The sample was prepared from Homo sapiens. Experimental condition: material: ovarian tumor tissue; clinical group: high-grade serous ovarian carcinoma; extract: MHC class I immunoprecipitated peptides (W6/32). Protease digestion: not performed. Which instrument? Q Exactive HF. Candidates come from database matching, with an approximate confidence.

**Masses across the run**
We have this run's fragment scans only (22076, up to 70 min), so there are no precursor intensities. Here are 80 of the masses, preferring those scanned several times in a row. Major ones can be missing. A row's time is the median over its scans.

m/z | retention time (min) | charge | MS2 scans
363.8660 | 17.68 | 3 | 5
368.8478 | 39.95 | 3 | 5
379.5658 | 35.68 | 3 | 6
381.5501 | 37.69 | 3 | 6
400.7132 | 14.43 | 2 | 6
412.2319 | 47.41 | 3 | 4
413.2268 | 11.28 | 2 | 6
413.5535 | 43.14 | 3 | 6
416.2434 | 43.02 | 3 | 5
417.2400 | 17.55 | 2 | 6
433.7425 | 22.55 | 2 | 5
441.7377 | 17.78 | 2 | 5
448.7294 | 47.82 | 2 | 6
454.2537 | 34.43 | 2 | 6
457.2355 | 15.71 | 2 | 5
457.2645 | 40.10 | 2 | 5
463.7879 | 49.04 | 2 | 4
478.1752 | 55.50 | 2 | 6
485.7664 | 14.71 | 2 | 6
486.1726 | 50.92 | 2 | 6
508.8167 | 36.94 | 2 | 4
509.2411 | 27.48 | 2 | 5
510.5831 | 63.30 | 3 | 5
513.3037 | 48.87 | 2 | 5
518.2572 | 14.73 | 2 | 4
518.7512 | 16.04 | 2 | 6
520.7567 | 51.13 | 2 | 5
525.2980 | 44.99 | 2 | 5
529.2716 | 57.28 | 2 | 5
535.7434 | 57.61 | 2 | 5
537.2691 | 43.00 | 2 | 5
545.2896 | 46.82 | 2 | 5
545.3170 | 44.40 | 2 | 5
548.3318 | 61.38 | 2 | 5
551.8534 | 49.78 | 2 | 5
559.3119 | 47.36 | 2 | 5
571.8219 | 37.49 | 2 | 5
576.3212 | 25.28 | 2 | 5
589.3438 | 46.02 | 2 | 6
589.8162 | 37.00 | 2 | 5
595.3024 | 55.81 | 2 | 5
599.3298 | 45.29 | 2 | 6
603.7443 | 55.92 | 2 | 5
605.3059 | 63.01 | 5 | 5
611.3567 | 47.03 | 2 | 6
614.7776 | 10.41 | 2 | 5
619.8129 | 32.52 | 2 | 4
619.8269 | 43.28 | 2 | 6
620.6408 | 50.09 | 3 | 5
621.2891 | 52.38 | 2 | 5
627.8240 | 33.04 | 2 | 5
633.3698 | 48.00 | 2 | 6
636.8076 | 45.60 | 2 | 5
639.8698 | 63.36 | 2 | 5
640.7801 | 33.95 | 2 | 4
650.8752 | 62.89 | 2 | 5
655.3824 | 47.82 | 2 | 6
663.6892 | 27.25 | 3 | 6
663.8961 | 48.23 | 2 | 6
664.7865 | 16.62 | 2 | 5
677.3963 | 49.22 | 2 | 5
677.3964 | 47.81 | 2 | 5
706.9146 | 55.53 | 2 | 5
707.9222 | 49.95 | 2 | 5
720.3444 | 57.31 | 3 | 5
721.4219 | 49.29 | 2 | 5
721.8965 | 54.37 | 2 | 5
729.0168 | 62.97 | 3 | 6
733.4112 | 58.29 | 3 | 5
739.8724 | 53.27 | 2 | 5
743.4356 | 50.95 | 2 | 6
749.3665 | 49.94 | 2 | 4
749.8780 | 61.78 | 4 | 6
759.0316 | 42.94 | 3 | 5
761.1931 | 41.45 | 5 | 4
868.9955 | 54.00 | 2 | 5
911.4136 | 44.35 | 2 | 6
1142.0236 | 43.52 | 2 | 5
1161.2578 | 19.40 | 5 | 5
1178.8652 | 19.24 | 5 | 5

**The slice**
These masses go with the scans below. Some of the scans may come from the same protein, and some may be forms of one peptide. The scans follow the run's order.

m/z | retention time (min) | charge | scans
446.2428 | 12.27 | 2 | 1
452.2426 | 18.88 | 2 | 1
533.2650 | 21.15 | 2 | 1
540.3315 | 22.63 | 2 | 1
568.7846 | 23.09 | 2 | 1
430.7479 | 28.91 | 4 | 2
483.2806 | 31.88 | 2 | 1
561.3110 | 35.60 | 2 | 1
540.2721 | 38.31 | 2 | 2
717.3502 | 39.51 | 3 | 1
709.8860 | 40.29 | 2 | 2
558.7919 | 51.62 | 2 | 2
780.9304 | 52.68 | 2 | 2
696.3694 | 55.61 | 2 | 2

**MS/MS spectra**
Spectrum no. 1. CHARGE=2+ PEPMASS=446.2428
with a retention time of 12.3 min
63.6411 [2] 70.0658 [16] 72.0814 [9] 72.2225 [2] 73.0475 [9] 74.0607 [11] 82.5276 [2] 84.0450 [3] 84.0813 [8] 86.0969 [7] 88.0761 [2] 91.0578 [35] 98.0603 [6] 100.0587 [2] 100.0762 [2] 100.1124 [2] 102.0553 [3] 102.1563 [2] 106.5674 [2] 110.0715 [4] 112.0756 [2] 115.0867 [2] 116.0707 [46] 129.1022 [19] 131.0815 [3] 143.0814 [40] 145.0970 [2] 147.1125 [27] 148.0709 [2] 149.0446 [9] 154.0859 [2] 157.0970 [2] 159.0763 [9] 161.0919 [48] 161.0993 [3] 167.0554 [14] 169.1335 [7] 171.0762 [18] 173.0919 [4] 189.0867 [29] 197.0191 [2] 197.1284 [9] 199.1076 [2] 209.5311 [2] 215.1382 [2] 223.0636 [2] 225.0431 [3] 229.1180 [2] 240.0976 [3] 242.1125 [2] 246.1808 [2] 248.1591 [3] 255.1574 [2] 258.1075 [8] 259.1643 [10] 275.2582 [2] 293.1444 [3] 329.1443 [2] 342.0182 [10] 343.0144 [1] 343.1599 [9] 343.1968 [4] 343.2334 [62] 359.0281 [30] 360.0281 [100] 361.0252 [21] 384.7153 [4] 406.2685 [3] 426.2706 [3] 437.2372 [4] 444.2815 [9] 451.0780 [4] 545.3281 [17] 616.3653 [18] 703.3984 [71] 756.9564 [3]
Ion assignments:
y1 +K	147.1125
y2 +V	246.1808
y3 +P	343.2334
y4 +T	444.2815
y5 +T	545.3281
y6 +A	616.3653
y7 +S	703.3984
b2 +ST	189.0867
y1-18	129.1022
y4-18	426.2706
y7-18^2+	343.1968
b2-18	171.0762
b3-18	258.1075
b4-18	329.1443
a2	161.0919
prec-18^2+	437.2372
int. SA-28	131.0815
int. AT-28	145.0970
int. SA	159.0763
int. PV-28	169.1335
int. AT	173.0919
int. PV	197.1284
int. TP	199.1076
immonium P	70.0658
immonium V	72.0814
immonium T	74.0607
immonium K-17	84.0813
First choice: STSATTPVK
Match confidence: very high

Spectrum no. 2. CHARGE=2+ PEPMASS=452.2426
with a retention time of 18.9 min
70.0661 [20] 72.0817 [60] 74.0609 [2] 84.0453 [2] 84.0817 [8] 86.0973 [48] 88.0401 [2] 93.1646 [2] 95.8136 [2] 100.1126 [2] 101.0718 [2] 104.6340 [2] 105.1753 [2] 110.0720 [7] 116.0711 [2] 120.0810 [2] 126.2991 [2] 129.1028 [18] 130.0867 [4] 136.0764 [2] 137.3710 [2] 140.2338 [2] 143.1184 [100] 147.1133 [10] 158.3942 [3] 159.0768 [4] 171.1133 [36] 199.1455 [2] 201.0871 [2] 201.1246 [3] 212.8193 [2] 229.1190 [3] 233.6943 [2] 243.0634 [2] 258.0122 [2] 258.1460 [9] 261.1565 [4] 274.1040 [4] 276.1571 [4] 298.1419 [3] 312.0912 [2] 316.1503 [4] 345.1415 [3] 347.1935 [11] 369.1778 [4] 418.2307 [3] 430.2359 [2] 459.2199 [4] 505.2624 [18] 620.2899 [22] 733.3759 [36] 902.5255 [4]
Ion assignments:
y1 +K	147.1133
y2 +E	276.1571
y3 +A	347.1935
y4 +A	418.2307
y5 +S	505.2624
y6 +D	620.2899
y7 +L	733.3759
b2 +AV	171.1133
y1-18	129.1028
y1-17	130.0867
y2-18	258.1460
a2	143.1184
int. SA	159.0768
int. AE	201.0871
int. LD-28	201.1246
int. LD	229.1190
int. DSA	274.1040
int. LDS-18	298.1419
int. LDS	316.1503
int. DSAA	345.1415
immonium V	72.0817
immonium E-18	84.0453
immonium K-17	84.0817
immonium L/I	86.0973
immonium D	88.0401
First choice: AVLDSAAEK
Match confidence: very high

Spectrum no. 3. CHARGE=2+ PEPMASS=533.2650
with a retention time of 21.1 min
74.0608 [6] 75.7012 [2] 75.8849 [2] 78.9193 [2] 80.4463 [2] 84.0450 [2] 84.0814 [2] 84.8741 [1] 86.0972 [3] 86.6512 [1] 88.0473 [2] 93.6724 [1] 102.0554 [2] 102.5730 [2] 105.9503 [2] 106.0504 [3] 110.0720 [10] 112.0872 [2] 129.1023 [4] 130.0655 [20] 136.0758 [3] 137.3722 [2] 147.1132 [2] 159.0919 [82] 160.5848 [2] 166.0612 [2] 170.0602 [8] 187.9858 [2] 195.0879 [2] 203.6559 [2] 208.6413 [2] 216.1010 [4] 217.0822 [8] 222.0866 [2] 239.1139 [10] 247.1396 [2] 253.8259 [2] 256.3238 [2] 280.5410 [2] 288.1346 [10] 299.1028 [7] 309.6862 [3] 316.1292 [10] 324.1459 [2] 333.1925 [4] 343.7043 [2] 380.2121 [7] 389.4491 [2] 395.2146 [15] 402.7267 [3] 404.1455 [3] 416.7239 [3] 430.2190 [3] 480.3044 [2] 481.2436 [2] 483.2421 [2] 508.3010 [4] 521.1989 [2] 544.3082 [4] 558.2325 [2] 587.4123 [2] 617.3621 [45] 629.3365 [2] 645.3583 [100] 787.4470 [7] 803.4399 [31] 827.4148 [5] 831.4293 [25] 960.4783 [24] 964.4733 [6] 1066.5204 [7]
Ion assignments:
y1 +S	106.0504
y4 +HWE	558.2325
y6 +RI	827.4148
y7 +H	964.4733
b2 +TH	239.1139
b3 +R	395.2146
b4 +I	508.3010
b5 +H	645.3583
b6 +W	831.4293
b7 +E	960.4783
y2-18	217.0822
a1	74.0608
a4	480.3044
a5	617.3621
a6	803.4399
int. WE-28	288.1346
int. WE	316.1292
int. HW	324.1459
int. HRIH	544.3082
immonium E-18	84.0450
immonium L/I	86.0972
immonium E	102.0554
immonium H	110.0720
immonium R-17	112.0872
immonium W	159.0919
First choice: THRIHWES
Match confidence: very high

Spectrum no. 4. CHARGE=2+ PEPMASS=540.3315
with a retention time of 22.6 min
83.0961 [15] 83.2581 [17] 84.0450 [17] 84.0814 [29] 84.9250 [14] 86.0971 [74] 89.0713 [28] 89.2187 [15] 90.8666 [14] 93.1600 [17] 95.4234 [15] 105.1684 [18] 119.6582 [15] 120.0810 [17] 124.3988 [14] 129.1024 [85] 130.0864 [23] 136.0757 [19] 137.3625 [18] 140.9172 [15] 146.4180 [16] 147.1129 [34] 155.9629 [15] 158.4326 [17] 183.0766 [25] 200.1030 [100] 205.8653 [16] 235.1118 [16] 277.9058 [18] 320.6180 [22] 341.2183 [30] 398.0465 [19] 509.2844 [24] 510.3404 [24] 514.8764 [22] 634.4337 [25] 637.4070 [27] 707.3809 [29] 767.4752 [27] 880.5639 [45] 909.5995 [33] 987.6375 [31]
Ion assignments:
y1 +K	147.1129
y4 +HLL	510.3404
y6 +KE	767.4752
y7 +I	880.5639
b2 +AQ	200.1030
b6	707.3809
y1-18	129.1024
y1-17	130.0864
b2-17	183.0766
immonium E-18	84.0450
immonium K-17	84.0814
immonium L/I	86.0971
First choice: AQIKEHLLK
Match confidence: very high

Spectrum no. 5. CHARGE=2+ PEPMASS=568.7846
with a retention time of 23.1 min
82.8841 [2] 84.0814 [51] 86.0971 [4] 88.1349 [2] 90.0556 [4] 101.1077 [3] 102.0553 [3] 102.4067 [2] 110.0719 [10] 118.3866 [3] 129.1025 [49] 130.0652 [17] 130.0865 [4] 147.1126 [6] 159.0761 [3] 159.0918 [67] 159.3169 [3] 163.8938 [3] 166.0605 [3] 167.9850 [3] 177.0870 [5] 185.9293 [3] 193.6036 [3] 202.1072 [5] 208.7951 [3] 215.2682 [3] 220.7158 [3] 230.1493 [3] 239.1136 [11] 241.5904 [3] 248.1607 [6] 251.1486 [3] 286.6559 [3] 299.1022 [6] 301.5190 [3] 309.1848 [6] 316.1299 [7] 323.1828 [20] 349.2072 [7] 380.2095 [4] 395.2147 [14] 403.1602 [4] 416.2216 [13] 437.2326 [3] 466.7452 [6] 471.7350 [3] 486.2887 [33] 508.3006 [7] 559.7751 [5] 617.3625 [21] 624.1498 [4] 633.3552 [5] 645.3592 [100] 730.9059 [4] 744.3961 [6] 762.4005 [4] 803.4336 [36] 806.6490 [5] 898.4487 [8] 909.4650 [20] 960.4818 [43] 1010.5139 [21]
Against scan 3, the neutral mass is about 71.04 Da heavier. Shared peaks include scan 3's b2, b3, b4, b5 and b7. Moved by the same mass: that scan's y1 to 177.0870 (y2 here), y6 to 898.4487 (y7 here).
Ion assignments:
y1 +A	90.0556
y2 +S	177.0870
y7	898.4487
b2 +TH	239.1136
b3 +R	395.2147
b4 +I	508.3006
b5 +H	645.3592
b5^2+	323.1828
b6^2+ +W	416.2216
b7 +E	960.4818
y2-18	159.0761
b7-18^2+	471.7350
a5	617.3625
prec-18^2+	559.7751
int. IH	251.1486
int. WE	316.1299
int. WES	403.1602
int. IHW	437.2326
immonium L/I	86.0971
immonium E	102.0553
immonium H	110.0719
immonium W	159.0918
First choice: THRIHWESA
Match confidence: very high

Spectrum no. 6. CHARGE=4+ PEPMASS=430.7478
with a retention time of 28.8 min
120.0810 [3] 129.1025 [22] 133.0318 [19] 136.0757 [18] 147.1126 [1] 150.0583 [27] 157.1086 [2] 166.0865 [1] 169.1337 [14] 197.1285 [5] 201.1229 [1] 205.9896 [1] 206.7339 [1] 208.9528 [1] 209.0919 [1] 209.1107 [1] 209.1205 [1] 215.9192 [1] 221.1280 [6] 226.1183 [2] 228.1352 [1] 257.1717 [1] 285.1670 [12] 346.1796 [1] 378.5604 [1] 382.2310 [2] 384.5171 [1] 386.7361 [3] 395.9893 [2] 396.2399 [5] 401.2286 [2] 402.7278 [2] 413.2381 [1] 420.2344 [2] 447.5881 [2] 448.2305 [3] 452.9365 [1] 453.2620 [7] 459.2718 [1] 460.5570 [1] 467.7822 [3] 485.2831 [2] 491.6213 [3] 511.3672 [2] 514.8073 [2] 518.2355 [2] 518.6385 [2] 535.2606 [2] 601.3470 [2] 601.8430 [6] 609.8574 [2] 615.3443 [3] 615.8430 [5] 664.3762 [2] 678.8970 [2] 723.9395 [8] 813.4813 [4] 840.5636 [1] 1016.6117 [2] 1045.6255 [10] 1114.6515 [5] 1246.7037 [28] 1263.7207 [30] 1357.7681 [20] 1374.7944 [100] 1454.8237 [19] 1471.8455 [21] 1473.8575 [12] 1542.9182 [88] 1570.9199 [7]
Ion assignments:
y1 +M	150.0583
y3 +PV	346.1796
b2 +RQ	285.1670
b3 +Y	448.2305
b4 +S	535.2606
b6^2+ +LR	402.7278
b7^2+ +I	459.2718
b8 +K	1045.6255
b10 +SN	1246.7037
b11 +K	1374.7944
b12 +P	1471.8455
b13 +V	1570.9199
b4-17	518.2355
b8-17^2+	514.8073
b9-18	1114.6515
b10-17^2+	615.3443
b11-17	1357.7681
b11-18^2+	678.8970
b12-17	1454.8237
a2	257.1717
a3	420.2344
a13	1542.9182
int. PV-28	169.1337
int. PV	197.1285
int. SL	201.1229
immonium Y	136.0757
First choice: RQYSLRIKSNKPVM
Match confidence: very high

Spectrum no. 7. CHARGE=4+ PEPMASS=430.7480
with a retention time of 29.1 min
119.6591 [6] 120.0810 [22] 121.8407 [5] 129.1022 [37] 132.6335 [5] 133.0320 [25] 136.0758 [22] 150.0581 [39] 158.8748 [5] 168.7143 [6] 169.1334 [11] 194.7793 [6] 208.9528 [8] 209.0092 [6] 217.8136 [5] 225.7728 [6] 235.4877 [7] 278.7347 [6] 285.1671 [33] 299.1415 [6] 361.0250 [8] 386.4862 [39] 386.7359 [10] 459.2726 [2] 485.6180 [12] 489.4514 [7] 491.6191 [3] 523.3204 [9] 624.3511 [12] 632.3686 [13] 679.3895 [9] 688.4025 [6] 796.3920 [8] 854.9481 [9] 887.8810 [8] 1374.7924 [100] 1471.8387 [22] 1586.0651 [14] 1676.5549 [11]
The same precursor as scan 6 and at about the same time. Shared peaks include that scan's b2, b7^2+, b11, b12 and y1.
Ion assignments:
y1 +M	150.0581
b2 +RQ	285.1671
b7^2+	459.2726
b8^2+ +K	523.3204
b11 +SNK	1374.7924
b12 +P	1471.8387
b11-17^2+	679.3895
immonium Y	136.0758
First choice: RQYSLRIKSNKPVM
Match confidence: high

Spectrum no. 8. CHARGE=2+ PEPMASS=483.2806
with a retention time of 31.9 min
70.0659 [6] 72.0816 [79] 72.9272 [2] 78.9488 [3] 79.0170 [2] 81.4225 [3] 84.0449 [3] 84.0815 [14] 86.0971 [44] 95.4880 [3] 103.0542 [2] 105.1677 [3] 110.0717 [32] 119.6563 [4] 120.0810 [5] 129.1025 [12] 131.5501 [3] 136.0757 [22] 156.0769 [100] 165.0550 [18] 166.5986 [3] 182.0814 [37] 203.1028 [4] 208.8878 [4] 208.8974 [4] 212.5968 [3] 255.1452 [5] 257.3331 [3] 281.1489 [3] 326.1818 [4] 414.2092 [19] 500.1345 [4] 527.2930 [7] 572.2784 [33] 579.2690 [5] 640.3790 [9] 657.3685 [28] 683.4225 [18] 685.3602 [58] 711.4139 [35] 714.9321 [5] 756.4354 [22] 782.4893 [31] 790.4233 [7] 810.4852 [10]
Ion assignments:
y1 +H	156.0769
y2 +V	255.1452
y3 +A	326.1818
b4	414.2092
b5 +L	527.2930
b6 +L	640.3790
b7 +A	711.4139
b8 +V	810.4852
a7	683.4225
a8	782.4893
immonium V	72.0816
immonium L/I	86.0971
immonium H	110.0717
First choice: RAADLLAVH
Match confidence: very high

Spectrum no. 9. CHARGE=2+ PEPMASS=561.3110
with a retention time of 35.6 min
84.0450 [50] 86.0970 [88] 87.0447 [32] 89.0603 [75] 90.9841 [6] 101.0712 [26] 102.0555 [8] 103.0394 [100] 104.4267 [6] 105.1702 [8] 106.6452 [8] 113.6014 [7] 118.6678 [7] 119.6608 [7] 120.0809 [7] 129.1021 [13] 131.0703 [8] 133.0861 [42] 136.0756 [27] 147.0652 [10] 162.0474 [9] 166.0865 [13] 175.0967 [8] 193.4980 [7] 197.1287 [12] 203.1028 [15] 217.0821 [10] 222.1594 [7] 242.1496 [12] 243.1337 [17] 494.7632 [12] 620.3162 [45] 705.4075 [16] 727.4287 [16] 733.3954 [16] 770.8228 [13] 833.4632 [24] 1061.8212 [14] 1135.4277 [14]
Ion assignments: no ion series assigned
First choice: not identified

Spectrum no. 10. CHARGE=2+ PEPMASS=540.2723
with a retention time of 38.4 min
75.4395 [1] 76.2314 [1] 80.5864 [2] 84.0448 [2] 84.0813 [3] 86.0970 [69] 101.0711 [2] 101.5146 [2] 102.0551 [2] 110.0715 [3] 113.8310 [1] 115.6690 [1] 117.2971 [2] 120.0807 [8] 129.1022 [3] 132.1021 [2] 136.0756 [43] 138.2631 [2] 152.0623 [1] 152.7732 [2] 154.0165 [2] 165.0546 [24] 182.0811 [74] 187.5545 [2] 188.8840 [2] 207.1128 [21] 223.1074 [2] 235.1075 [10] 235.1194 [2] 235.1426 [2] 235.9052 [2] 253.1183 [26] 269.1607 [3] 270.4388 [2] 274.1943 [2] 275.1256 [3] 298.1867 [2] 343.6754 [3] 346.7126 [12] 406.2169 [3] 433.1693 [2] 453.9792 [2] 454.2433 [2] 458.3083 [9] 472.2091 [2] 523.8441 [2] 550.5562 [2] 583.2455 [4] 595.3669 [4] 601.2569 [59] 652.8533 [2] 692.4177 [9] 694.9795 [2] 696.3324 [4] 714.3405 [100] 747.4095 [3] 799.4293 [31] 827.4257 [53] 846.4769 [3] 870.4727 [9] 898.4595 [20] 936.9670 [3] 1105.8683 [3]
Ion assignments:
y1 +Y	182.0811
y2 +A	253.1183
b5	601.2569
b6 +L	714.3405
b7 +I	827.4257
b8 +A	898.4595
b4-17^2+	235.1075
b5-18	583.2455
b6-18	696.3324
a1	102.0551
a7	799.4293
a8	870.4727
immonium E-18	84.0448
immonium L/I	86.0970
immonium Y	136.0756
First choice: EERADLIAY
Match confidence: high

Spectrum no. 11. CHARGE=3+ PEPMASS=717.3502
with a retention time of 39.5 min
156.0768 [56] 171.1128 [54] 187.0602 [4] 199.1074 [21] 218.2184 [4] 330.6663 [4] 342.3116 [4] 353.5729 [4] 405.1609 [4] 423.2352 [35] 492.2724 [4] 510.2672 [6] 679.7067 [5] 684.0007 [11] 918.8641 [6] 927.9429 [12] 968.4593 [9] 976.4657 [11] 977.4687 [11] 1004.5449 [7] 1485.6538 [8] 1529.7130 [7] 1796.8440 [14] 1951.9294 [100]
Ion assignments:
y1 +H	156.0768
y4 +PGL	423.2352
y5 +S	510.2672
y17^2+	927.9429
y18 +P	1951.9294
y18^2+	976.4657
b2 +TP	199.1074
a2	171.1128
First choice: TPPTSLTRAGMSYYNSPGLH
Match confidence: high

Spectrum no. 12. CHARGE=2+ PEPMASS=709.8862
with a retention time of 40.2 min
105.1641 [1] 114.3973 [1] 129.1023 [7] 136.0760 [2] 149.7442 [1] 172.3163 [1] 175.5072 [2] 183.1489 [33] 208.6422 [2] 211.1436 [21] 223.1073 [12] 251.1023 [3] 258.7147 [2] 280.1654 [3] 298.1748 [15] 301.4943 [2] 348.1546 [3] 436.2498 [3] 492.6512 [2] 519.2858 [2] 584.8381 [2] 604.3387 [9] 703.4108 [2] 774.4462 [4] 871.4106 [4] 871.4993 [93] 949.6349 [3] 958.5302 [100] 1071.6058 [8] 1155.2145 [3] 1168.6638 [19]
Ion assignments:
y5	604.3387
y6 +V	703.4108
y7 +A	774.4462
y8 +P	871.4993
y8^2+	436.2498
y9 +S	958.5302
y10 +I	1071.6058
y11 +P	1168.6638
y11^2+	584.8381
b2 +SY	251.1023
b3 +P	348.1546
a2	223.1073
int. PI-28	183.1489
int. PI	211.1436
int. PIS-18	280.1654
int. PIS	298.1748
immonium Y	136.0760
First choice: SYPISPAVSRTQL
Match confidence: very high

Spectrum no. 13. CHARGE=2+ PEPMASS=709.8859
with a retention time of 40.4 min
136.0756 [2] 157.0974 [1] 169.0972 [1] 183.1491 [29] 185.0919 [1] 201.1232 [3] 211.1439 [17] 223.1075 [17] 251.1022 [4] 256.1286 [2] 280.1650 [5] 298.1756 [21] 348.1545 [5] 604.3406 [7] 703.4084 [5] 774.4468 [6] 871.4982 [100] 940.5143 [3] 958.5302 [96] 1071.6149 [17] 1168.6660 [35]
Same precursor as scan 12 and at about the same time. Recurring here: scan 12's b3, y5, y6, y7, y8, y9, y10 and y11.
Ion assignments:
y5	604.3406
y6 +V	703.4084
y7 +A	774.4468
y8 +P	871.4982
y9 +S	958.5302
y10 +I	1071.6149
y11 +P	1168.6660
b2 +SY	251.1022
b3 +P	348.1545
y9-18	940.5143
a2	223.1075
int. SP-28	157.0974
int. PA	169.0972
int. PI-28	183.1491
int. SP	185.0919
int. IS	201.1232
int. PI	211.1439
int. SPA	256.1286
int. PIS-18	280.1650
int. PIS	298.1756
immonium Y	136.0756
First choice: SYPISPAVSRTQL
Match confidence: very high

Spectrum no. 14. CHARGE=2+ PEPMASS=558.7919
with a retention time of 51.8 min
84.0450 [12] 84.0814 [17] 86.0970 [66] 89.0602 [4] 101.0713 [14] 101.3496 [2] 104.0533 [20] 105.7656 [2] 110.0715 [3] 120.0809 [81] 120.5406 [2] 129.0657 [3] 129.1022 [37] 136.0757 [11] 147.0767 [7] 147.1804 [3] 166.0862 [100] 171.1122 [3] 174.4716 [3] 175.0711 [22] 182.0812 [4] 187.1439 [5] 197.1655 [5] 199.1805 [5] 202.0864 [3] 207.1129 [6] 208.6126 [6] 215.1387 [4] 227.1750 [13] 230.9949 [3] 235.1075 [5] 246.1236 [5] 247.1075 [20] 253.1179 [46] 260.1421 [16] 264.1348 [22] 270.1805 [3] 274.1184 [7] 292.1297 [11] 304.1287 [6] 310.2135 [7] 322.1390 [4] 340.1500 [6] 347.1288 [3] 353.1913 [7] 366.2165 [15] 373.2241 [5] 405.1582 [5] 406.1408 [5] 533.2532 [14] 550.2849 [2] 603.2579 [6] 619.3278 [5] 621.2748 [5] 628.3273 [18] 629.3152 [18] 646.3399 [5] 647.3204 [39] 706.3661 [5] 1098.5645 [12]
Ion assignments:
y1 +F	166.0862
y2 +S	253.1179
y3 +S	340.1500
b2 +QY	292.1297
y2-18	235.1075
y3-18	322.1390
b2-18	274.1184
b3-18	405.1582
b3-17	406.1408
b4-18	533.2532
b5-18	646.3399
b5-17	647.3204
a1	101.0713
a2	264.1348
prec-17^2+	550.2849
int. SS-28	147.0767
int. SS	175.0711
int. II-28	199.1805
int. II	227.1750
int. MK	260.1421
int. MKI	373.2241
immonium Q-17	84.0450
immonium K-17	84.0814
immonium L/I	86.0970
immonium M	104.0533
immonium F	120.0809
immonium Y	136.0757
First choice: QYMKIISSF
Match confidence: moderate

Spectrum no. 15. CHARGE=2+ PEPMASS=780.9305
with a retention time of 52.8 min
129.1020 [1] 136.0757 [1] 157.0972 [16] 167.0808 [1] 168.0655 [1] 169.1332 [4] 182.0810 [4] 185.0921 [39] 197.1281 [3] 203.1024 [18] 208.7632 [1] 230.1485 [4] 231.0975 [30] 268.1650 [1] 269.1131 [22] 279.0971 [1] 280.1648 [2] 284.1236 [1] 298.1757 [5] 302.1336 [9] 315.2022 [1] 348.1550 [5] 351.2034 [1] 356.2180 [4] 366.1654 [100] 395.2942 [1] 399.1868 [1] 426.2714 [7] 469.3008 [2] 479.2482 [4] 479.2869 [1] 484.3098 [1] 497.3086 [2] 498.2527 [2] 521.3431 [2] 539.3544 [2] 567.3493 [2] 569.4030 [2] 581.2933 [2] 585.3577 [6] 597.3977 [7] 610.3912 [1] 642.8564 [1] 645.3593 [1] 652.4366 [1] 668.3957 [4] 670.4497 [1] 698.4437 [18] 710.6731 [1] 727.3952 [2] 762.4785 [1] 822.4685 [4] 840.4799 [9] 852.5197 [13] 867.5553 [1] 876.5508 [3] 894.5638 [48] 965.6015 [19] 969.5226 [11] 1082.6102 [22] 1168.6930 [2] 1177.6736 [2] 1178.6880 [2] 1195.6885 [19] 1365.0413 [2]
Ion assignments:
y1 +Y	182.0810
y2 +S	269.1131
y3 +P	366.1654
y4 +L	479.2482
b2 +TE	231.0975
b3 +A	302.1336
b4 +P	399.1868
b5 +V	498.2527
b7 +TK	727.3952
b8 +I	840.4799
b9 +E	969.5226
b10 +L	1082.6102
b11 +L	1195.6885
y3-18	348.1550
b3-18	284.1236
b6-18	581.2933
b8-18	822.4685
b11-18	1177.6736
a2	203.1024
int. PS-28	157.0972
int. PS-18	167.0808
int. PV-28	169.1332
int. PS	185.0921
int. PV	197.1281
int. TK	230.1485
int. APV	268.1650
int. PVT-18	280.1648
int. PVT	298.1757
int. IEL	356.2180
int. PVTK	426.2714
int. IELL	469.3008
int. KIEL	484.3098
int. PVTKI	539.3544
int. PVTKIE	668.3957
immonium Y	136.0757
First choice: TEAPVTKIELLPSY
Match confidence: very high

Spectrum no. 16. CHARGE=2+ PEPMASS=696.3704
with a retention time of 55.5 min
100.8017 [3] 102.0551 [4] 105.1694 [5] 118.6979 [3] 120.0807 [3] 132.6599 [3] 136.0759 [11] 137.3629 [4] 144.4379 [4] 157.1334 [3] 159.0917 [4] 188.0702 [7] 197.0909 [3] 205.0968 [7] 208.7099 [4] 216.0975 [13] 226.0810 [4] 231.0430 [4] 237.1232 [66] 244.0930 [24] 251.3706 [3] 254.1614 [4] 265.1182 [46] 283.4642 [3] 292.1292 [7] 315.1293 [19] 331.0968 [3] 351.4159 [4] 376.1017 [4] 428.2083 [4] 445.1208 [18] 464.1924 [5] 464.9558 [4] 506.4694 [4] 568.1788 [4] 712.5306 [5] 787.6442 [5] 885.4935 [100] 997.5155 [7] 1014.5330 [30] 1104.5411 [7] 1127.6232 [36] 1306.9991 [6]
Ion assignments:
y1 +W	205.0968
y2 +S	292.1292
y7	885.4935
y8 +E	1014.5330
y9 +I	1127.6232
b2 +TY	265.1182
y8-17	997.5155
a2	237.1232
int. PR	254.1614
immonium E	102.0551
immonium Y	136.0759
immonium W	159.0917
First choice: TYIEPRILNSW
Match confidence: very high

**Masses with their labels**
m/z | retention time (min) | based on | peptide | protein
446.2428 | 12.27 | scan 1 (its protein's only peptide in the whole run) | STSATTPVK | SCEL (rests on one peptide)
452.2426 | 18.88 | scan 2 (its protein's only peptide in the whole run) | AVLDSAAEK | GRIA2 (rests on one peptide)
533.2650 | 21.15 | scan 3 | THRIHWES | C3
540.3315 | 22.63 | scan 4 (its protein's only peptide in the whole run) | AQIKEHLLK | EIF2B5 (rests on one peptide)
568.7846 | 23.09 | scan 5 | THRIHWESA | C3
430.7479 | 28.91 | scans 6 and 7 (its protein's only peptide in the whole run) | RQYSLRIKSNKPVM | PLEKHG3 (rests on one peptide)
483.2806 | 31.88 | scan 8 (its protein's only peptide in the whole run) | RAADLLAVH | BOD1L1 (rests on one peptide)
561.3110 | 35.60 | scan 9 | unassigned | -
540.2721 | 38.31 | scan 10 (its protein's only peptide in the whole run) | EERADLIAY | CYCS (rests on one peptide)
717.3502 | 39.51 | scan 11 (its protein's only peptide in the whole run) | TPPTSLTRAGMSYYNSPGLH | CCDC6 (rests on one peptide)
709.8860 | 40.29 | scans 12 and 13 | SYPISPAVSRTQL | PLEC
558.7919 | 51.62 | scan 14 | QYMKIISSF (uncertain) | HSPA4, if the peptide is right
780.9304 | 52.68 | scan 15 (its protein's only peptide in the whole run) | TEAPVTKIELLPSY | SLC34A2 (rests on one peptide)
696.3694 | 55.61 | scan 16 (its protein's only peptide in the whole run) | TYIEPRILNSW | LRRTM1 (rests on one peptide)

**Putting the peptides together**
- Scans 3 and 5: 2 peptides of Complement C3 (C3, P01024). These scans cover residues 1308-1316 of its 1663 residues.